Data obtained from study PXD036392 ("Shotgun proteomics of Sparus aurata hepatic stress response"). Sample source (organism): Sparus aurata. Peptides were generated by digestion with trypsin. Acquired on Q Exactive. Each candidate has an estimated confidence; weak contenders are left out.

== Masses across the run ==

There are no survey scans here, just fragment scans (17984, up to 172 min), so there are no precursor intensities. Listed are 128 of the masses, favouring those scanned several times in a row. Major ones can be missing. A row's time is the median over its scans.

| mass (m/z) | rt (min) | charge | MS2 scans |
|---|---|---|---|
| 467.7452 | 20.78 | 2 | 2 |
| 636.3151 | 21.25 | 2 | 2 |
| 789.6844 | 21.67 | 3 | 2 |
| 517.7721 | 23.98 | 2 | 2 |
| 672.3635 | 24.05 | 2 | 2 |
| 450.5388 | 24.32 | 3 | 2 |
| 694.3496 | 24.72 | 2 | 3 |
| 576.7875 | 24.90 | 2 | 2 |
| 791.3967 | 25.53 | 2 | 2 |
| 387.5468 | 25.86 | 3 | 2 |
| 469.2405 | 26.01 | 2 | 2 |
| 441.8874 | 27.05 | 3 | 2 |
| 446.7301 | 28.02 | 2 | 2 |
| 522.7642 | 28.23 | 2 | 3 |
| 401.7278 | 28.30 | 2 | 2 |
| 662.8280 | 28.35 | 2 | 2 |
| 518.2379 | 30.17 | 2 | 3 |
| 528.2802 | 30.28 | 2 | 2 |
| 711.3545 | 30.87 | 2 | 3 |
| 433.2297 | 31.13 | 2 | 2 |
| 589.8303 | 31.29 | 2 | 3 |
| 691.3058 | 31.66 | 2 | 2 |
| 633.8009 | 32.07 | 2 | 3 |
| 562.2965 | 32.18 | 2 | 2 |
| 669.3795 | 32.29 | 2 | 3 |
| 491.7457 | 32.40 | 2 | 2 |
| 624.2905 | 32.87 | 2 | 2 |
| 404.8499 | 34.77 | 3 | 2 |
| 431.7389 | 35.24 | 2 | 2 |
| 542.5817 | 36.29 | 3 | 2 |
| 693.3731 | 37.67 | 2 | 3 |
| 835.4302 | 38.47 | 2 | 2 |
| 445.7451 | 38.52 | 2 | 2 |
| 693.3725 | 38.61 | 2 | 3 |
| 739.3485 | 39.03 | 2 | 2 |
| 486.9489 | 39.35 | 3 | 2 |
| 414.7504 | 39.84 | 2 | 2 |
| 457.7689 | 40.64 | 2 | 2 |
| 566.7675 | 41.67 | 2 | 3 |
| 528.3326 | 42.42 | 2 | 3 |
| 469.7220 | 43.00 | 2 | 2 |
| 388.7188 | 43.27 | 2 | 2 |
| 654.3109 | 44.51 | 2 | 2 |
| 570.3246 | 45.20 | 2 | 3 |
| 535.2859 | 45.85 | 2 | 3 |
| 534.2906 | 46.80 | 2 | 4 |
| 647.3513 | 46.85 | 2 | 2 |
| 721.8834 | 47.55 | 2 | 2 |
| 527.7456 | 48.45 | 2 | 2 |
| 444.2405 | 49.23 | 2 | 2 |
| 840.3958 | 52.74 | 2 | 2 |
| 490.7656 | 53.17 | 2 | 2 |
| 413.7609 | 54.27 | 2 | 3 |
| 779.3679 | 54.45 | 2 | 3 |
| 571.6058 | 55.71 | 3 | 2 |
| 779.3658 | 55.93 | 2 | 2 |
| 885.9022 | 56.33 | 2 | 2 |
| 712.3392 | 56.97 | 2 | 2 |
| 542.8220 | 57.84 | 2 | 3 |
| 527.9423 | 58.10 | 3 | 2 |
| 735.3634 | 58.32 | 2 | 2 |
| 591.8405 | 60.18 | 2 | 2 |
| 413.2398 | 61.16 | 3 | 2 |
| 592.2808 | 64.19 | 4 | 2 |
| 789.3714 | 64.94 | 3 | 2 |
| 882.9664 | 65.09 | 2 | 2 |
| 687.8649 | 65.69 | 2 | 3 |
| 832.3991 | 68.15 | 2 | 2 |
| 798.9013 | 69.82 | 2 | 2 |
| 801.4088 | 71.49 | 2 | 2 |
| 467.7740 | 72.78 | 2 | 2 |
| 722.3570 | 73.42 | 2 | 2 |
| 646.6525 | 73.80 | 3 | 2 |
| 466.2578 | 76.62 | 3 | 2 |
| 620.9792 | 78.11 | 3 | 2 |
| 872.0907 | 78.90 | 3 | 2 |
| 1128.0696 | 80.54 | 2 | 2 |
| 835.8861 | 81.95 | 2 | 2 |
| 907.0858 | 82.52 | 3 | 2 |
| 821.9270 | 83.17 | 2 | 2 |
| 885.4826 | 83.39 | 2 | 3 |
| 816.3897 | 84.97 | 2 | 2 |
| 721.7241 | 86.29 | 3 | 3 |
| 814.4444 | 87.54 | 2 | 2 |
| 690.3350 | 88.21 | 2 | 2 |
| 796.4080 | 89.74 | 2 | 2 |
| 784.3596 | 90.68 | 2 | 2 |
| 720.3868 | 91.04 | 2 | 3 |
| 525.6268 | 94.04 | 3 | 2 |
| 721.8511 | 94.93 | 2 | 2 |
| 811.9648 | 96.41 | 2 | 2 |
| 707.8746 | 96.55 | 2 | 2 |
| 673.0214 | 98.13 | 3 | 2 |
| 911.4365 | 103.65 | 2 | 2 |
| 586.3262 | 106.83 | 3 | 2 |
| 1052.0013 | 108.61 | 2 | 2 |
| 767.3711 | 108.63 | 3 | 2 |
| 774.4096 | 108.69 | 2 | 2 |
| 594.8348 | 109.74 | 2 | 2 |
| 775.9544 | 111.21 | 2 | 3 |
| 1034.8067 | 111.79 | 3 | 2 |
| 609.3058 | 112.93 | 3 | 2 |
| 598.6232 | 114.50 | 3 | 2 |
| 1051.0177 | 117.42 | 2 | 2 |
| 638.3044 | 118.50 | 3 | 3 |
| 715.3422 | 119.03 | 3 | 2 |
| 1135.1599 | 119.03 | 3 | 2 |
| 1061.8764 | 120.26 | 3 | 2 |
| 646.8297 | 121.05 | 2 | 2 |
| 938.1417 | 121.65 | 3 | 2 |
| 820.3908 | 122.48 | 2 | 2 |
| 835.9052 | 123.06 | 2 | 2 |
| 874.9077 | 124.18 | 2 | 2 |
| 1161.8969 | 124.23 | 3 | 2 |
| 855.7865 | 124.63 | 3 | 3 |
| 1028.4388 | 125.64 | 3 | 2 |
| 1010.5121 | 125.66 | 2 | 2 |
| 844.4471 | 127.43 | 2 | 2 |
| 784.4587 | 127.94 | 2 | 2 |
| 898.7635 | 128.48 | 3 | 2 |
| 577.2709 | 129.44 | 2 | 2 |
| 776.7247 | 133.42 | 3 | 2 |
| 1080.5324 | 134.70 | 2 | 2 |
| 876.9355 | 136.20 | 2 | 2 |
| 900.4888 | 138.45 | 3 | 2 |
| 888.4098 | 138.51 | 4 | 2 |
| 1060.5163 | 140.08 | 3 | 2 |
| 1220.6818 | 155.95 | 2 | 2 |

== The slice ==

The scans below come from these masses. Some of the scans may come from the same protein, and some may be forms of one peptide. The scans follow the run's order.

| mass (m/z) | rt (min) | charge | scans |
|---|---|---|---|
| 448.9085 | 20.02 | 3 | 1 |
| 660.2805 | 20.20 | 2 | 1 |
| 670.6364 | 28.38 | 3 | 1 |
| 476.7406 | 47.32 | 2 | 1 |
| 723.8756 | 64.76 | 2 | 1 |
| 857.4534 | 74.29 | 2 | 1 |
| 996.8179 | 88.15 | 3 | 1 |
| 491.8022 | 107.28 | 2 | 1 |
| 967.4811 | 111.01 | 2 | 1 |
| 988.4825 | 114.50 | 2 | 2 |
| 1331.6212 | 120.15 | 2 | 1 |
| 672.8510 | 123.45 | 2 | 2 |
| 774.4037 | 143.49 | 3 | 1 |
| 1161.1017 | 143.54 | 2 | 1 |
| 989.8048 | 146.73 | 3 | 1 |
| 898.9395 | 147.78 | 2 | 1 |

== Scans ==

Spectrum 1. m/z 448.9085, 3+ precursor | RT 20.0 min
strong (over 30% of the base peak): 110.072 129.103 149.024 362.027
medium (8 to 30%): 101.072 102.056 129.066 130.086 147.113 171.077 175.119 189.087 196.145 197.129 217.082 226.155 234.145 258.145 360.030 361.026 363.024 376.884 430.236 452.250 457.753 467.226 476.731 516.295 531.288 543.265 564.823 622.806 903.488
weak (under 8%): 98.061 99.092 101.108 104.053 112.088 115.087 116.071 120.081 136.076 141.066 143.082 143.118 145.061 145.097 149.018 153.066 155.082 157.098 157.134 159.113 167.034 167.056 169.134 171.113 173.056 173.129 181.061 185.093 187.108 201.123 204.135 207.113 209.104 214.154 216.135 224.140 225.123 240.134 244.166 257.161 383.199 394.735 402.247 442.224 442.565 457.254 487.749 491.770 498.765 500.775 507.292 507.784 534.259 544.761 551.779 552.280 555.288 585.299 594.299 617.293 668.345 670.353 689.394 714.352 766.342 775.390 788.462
Annotated peaks:
147.11	y_1 +K
234.15	y_2 +S
689.39	y_6
788.46	y_7 +V
394.74	y_7(2+)
903.49	y_8 +D
452.25	y_8(2+)
516.30	y_9(2+) +K
564.82	y_10(2+) +P
376.88	y_10(3+)
217.08	b_2 +TD
491.77	b_9(2+)
129.10	y_1-18
130.09	y_1-17
216.14	y_2-18
507.29	y_9-18(2+)
507.78	y_9-17(2+)
189.09	a_2
101.11	K immonium
102.06	E immonium
112.09	R-17 immonium
Matches:
1) TDPKDVARVESK | confident, 99%

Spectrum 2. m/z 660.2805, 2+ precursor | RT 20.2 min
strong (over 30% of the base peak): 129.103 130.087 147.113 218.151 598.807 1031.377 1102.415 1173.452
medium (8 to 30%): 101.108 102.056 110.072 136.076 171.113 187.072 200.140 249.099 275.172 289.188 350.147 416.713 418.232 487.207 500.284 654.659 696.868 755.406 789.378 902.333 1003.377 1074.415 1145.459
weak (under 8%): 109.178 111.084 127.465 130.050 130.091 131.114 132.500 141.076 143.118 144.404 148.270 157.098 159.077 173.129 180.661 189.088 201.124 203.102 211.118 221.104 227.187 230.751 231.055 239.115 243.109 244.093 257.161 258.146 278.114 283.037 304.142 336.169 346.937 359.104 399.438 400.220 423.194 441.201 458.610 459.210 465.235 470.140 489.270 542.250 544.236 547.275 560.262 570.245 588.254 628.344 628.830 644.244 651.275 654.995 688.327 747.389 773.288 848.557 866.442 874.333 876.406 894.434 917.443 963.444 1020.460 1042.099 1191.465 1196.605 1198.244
Annotated peaks:
147.11	y_1 +K
218.15	y_2 +A
289.19	y_3 +A
418.23	y_4 +E
547.28	y_5 +E
416.71	y_7(2+) +RE
359.10	b_3 +C[Carbamidomethyl]N[Ammonia-loss]T
644.24	b_5 +ER
773.29	b_6 +E
902.33	b_7 +E
1031.38	b_8 +E
1102.42	b_9 +A
1173.45	b_10 +A
129.10	y_1-18
130.09	y_1-17
200.14	y_2-18
201.12	y_2-17
400.22	y_4-18
470.14	b_4-18
874.33	a_7
1003.38	a_8
1074.42	a_9
1145.46	a_10
651.28	prec-18(2+)
544.24	internal EREE
101.11	K immonium
102.06	E immonium
Matches:
1) C[Carbamidomethyl]N[Ammonia-loss]TEREEEAAK | likely, 70%

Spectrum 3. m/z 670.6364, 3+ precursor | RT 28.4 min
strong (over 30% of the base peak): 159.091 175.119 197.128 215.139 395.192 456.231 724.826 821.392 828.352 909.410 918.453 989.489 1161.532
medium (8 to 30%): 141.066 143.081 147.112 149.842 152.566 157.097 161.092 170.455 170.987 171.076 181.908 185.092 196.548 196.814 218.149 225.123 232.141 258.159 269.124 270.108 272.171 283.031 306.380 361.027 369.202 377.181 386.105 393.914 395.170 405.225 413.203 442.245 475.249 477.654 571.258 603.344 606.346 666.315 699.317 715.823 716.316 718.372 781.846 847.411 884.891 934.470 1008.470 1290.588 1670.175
Annotated peaks:
147.11	y_1 +K
218.15	y_2 +A
475.25	y_5 +GEA
603.34	y_6 +K
718.37	y_7 +D
847.41	y_8 +E
918.45	y_9 +A
989.49	y_10 +A
1161.53	y_12 +GD
1290.59	y_13 +E
724.83	y_15(2+) +GT
715.82	y_15-18(2+)
716.32	y_15-17(2+)
225.12	b_2-18
413.20	b_4-18
215.14	a_2
Matches:
1) ELSTMGTEGDAAEDKGEAAK | confident, 99%
Looks chimeric with: EPWVEQDSHGR, charge 2, m/z 670.30; its peaks: y_1 175.12, y_2 232.14, y_4 456.23, y_5 571.26, y_6 699.32, y_7 828.35

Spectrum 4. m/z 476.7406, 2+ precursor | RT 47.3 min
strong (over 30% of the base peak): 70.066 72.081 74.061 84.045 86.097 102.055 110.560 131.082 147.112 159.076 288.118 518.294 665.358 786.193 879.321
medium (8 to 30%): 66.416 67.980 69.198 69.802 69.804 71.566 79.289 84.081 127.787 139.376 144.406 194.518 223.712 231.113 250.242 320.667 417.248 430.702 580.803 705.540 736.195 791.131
Annotated peaks:
417.25	y_3 +LER
518.29	y_4 +T
665.36	y_5 +F
159.08	b_2 +TG
288.12	b_3 +E
74.06	a_1
131.08	a_2
84.05	E-18 immonium
86.10	L/I immonium
102.06	E immonium
Matches:
1) TGEFTLER | confident, 98%

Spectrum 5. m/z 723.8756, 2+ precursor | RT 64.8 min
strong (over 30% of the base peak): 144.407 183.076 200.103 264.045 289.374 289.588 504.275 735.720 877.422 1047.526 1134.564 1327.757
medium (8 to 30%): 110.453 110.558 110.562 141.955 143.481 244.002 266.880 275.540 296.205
Annotated peaks:
877.42	y_8
1047.53	y_10 +GL
1134.56	y_11 +S
200.10	b_2 +AQ
183.08	b_2-17
Matches:
1) AQLSGLGQELSSEK | probable, 90%

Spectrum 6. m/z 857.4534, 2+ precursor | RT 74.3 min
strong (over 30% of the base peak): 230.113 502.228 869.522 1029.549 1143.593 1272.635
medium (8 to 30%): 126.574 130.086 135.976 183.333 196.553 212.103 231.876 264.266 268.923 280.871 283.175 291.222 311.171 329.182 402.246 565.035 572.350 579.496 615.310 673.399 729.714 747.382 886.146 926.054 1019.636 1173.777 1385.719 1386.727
Annotated peaks:
402.25	y_3 +QVR
572.35	y_5 +GI
673.40	y_6 +T
869.52	y_8 +PV
1029.55	y_9 +C[Carbamidomethyl]
1143.59	y_10 +N
1272.64	y_11 +E
1385.72	y_12 +I
230.11	b_3 +GAT
329.18	b_4 +V
212.10	b_3-18
311.17	b_4-18
1386.73	y_12 M+1
Matches:
1) GATVIENC[Carbamidomethyl]PVTGIQVR | confident, 99%

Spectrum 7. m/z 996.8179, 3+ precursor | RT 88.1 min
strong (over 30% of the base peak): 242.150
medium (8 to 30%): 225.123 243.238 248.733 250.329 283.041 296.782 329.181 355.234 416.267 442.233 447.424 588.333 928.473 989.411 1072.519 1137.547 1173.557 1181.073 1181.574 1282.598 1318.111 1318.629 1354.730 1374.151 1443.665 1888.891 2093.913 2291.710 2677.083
Annotated peaks:
588.33	y_5
928.47	y_8 +PEN
1072.52	y_10 +GS
1137.55	y_21(2+)
1374.15	y_26(2+)
242.15	b_2 +IQ
355.23	b_3 +I
329.18	y_3-17
225.12	b_2-17
442.23	internal IEQA
Matches:
1) IQIASDSGGMLDRPC[Carbamidomethyl]TLTGSPENIEQAK | probable, 90%

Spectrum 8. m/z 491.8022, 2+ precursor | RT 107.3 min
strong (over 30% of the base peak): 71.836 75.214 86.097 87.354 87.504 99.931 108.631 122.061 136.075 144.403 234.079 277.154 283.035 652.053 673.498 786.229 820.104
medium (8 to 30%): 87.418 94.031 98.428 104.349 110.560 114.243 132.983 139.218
Annotated peaks:
277.15	b_2 +YL
86.10	L/I immonium
136.08	Y immonium
Matches:
1) YLYILLGK | possible, 60%

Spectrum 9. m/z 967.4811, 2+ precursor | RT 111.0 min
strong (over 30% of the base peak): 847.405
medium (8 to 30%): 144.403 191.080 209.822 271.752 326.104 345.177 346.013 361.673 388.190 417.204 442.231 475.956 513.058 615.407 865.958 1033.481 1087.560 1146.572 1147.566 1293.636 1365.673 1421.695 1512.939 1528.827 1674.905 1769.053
Annotated peaks:
847.41	y_8
1033.48	y_9 +W
1146.57	y_10 +L
1293.64	y_11 +F
1421.70	y_13 +GA
1087.56	b_10
1147.57	y_10 M+1
Matches:
1) KDPATGAFLWPGFGENAR | probable, 90%

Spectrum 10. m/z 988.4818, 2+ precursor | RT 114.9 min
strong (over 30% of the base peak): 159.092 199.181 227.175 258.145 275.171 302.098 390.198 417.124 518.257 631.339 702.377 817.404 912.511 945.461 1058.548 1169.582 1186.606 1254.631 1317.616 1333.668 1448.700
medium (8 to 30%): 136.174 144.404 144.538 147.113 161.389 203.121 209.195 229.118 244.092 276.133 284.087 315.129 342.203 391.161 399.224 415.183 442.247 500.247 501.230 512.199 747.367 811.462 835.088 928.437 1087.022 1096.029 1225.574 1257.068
Annotated peaks:
147.11	y_1 +K
275.17	y_2 +Q
390.20	y_3 +D
518.26	y_4 +Q
631.34	y_5 +L
702.38	y_6 +A
817.40	y_7 +D
945.46	y_8 +Q
1058.55	y_9 +L
1186.61	y_10 +Q
1333.67	y_11 +F
1448.70	y_12 +D
227.18	b_2 +LL
342.20	b_3 +D
399.22	b_4 +G
258.15	y_2-17
500.25	y_4-18
501.23	y_4-17
928.44	y_8-17
1169.58	y_10-17
199.18	a_2
229.12	internal LD
244.09	internal QD
276.13	internal FQ
284.09	internal DGE-18
302.10	internal DGE
315.13	internal QDA
391.16	internal DFQ
415.18	internal LDGE
417.12	internal DGED
Matches:
1) LLDGEDFQLQDALQDQK | confident, 99%

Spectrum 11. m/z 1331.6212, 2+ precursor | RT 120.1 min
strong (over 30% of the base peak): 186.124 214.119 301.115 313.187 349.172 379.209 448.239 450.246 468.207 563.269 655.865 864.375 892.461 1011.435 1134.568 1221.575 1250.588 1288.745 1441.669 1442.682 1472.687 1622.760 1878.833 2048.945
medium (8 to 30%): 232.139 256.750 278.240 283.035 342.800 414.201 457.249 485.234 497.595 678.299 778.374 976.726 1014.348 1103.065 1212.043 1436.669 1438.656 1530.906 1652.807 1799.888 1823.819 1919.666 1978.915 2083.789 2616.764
Annotated peaks:
349.17	y_3 +SDK
448.24	y_4 +V
563.27	y_5 +D
678.30	y_6 +D
864.38	y_7 +W
1011.44	y_8 +F
1221.58	y_10 +PI
1472.69	y_12 +HN
1878.83	y_16
414.20	b_4
485.23	b_5 +A
1441.67	b_14
468.21	b_5-17
214.12	internal VGG
301.12	internal QGD
1442.68	b_14 M+1
Matches:
1) LQGDALSVGGYEHNPIFWDDVSDK | probable, 90%

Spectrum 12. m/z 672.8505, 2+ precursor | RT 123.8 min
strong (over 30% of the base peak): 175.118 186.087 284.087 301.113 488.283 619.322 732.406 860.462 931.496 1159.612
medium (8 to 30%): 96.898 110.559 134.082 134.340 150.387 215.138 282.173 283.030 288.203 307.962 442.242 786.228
Annotated peaks:
175.12	y_1 +R
288.20	y_2 +I
488.28	y_4 +AE
619.32	y_5 +M
732.41	y_6 +L
860.46	y_7 +Q
931.50	y_8 +A
1159.61	y_10 +DL
186.09	b_2 +GQ
301.11	b_3 +D
284.09	b_3-17
Matches:
1) GQDLAQLMAEIR | confident, 99%

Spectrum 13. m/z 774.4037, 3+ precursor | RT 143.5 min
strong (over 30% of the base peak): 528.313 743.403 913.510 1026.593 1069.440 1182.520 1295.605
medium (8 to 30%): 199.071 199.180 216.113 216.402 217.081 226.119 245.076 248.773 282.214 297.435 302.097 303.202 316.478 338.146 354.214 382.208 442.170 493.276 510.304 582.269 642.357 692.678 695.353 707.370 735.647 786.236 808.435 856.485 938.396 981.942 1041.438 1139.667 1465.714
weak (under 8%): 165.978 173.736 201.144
Annotated peaks:
303.20	y_3 +GVK
528.31	y_5 +PQ
642.36	y_6 +N
743.40	y_7 +T
856.49	y_8 +I
913.51	y_9 +G
1026.59	y_10 +L
1139.67	y_11 +I
245.08	b_2 +DE
302.10	b_3 +G
938.40	b_8
1069.44	b_9 +M
1182.52	b_10 +L
1295.61	b_11 +I
1465.71	b_13 +LG
217.08	a_2
1041.44	a_9
226.12	internal PQ
338.15	internal AEH
382.21	internal PQGV
Matches:
1) DEGWLAEHMLILGITNPQGVK | confident, 99%

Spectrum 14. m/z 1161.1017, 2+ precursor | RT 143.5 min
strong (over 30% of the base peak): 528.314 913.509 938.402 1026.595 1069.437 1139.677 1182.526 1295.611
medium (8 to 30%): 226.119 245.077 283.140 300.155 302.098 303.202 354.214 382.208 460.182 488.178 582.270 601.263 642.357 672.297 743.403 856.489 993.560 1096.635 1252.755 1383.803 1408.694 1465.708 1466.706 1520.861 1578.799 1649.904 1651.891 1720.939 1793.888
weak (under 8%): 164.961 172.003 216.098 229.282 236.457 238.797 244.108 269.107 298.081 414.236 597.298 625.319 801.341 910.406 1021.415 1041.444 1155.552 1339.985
The same neutral mass as scan 13, at another charge and at about the same time. Shared peaks include scan 13's y_3, y_5, y_6, y_7, y_8, y_9, y_10 and y_11.
Annotated peaks:
303.20	y_3 +GVK
528.31	y_5 +PQ
642.36	y_6 +N
743.40	y_7 +T
856.49	y_8 +I
913.51	y_9 +G
1026.60	y_10 +L
1139.68	y_11 +I
1252.76	y_12 +L
1383.80	y_13 +M
1520.86	y_14 +H
1649.90	y_15 +E
1720.94	y_16 +A
245.08	b_2 +DE
302.10	b_3 +G
488.18	b_4 +W
601.26	b_5 +L
672.30	b_6 +A
801.34	b_7 +E
938.40	b_8 +H
1069.44	b_9 +M
1182.53	b_10 +L
1295.61	b_11 +I
1408.69	b_12 +L
1465.71	b_13 +G
1578.80	b_14 +I
1793.89	b_16 +TN
414.24	y_4-17
460.18	a_4
910.41	a_8
1041.44	a_9
216.10	internal TN
226.12	internal PQ
244.11	internal GW
269.11	internal HM
283.14	internal PQG
382.21	internal PQGV
1466.71	b_13 M+1
Matches:
1) DEGWLAEHMLILGITNPQGVK | confident, 99%

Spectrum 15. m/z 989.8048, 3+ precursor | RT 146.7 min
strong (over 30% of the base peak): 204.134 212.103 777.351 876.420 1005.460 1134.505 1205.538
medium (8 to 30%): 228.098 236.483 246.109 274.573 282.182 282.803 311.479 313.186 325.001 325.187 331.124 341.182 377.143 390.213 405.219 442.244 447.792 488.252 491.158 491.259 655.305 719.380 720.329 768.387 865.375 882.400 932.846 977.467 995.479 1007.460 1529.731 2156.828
Annotated peaks:
204.13	y_2 +GK
390.21	y_3 +W
491.26	y_4 +T
720.33	y_6 +ND
777.35	y_7 +G
876.42	y_8 +V
1005.46	y_9 +E
1134.51	y_10 +E
1205.54	y_11 +A
1529.73	y_14 +PNL
246.11	b_3 +SGT
882.40	b_8
995.48	b_9 +L
228.10	b_3-18
341.18	b_4-18
488.25	b_5-18
865.38	b_8-17
977.47	b_9-18
212.10	internal PN
325.19	internal PNL
331.12	internal TND
377.14	internal FDN
Matches:
1) SGTIFDNFLITNDPNLAEEVGNDTWGK | confident, 99%

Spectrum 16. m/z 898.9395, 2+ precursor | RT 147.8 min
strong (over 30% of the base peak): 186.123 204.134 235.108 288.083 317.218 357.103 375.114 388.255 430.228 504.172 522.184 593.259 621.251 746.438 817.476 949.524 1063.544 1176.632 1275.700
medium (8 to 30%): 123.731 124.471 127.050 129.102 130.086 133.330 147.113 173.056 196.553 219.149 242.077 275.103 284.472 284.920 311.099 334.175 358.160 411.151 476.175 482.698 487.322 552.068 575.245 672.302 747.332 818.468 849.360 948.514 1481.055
Annotated peaks:
147.11	y_1 +K
204.13	y_2 +G
317.22	y_3 +L
388.26	y_4 +A
487.32	y_5 +V
746.44	y_8 +TSA
817.48	y_9 +A
948.51	y_10 +M
1063.54	y_11 +D
1176.63	y_12 +L
1275.70	y_13 +V
173.06	b_2 +DG
288.08	b_3 +D
375.11	b_4 +S
522.18	b_5 +F
621.25	b_6 +V
849.36	b_8 +LD
129.10	y_1-18
130.09	y_1-17
186.12	y_2-18
357.10	b_4-18
504.17	b_5-18
593.26	a_6
235.11	internal SF
334.18	internal SFV
949.52	y_10 M+1
Matches:
1) DGDSFVLDMATSAVALGK | confident, 99%

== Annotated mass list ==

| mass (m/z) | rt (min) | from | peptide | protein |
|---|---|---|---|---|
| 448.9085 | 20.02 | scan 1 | TDPKDVARVESK | phosphoenolpyruvate carboxykinase (GTP) (A0A671VLK4) |
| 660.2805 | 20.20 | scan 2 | C[Carbamidomethyl]N[Ammonia-loss]TEREEEAAK (uncertain) | phosphoenolpyruvate carboxykinase (GTP) (A0A671VLK4), if the peptide is right |
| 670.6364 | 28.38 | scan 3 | ELSTMGTEGDAAEDKGEAAK | CAVIN1 |
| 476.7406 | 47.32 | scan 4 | TGEFTLER | SARDH |
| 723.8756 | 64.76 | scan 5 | AQLSGLGQELSSEK | EEA1 |
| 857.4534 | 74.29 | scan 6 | GATVIENC[Carbamidomethyl]PVTGIQVR | SARDH |
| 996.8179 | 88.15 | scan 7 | IQIASDSGGMLDRPC[Carbamidomethyl]TLTGSPENIEQAK | FUBP3 |
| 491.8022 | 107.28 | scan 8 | YLYILLGK (uncertain) | SLC2A2, if the peptide is right |
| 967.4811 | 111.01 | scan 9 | KDPATGAFLWPGFGENAR | phosphoenolpyruvate carboxykinase (GTP) (A0A671VLK4) |
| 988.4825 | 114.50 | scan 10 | LLDGEDFQLQDALQDQK | Keratin 18a, tandem duplicate 1 (A0A671U6B7) (or a close relative) |
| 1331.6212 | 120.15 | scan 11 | LQGDALSVGGYEHNPIFWDDVSDK | SARDH |
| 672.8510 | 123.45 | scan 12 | GQDLAQLMAEIR | Keratin 18a, tandem duplicate 1 (A0A671U6B7) (or a close relative) |
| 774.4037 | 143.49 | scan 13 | DEGWLAEHMLILGITNPQGVK | phosphoenolpyruvate carboxykinase (GTP) (A0A671VLK4) |
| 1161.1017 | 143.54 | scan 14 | DEGWLAEHMLILGITNPQGVK | phosphoenolpyruvate carboxykinase (GTP) (A0A671VLK4) |
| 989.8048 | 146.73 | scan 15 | SGTIFDNFLITNDPNLAEEVGNDTWGK | CALR |
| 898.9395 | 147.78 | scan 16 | DGDSFVLDMATSAVALGK | Uncharacterized oxidoreductase YjmC-like (A0A671UD72) |

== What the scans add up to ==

- Scans 1, 9, 13 and 14: 3 peptides of phosphoenolpyruvate carboxykinase (GTP) (LOC115570473, A0A671VLK4). These scans cover residues 91-102, 270-290 and 520-537 of its 627 residues. Scan 2 may belong here too.
- Scans 4, 6 and 11: 3 peptides of Sarcosine dehydrogenase, mitochondrial (SARDH, A0A671X3W7). These scans cover residues 230-245, 323-346 and 887-894 of its 921 residues.
- Scans 10 and 12: 2 peptides of Keratin 18a, tandem duplicate 1 (LOC115585319, A0A671U6B7). These scans cover residues 243-254 and 384-400 of its 427 residues.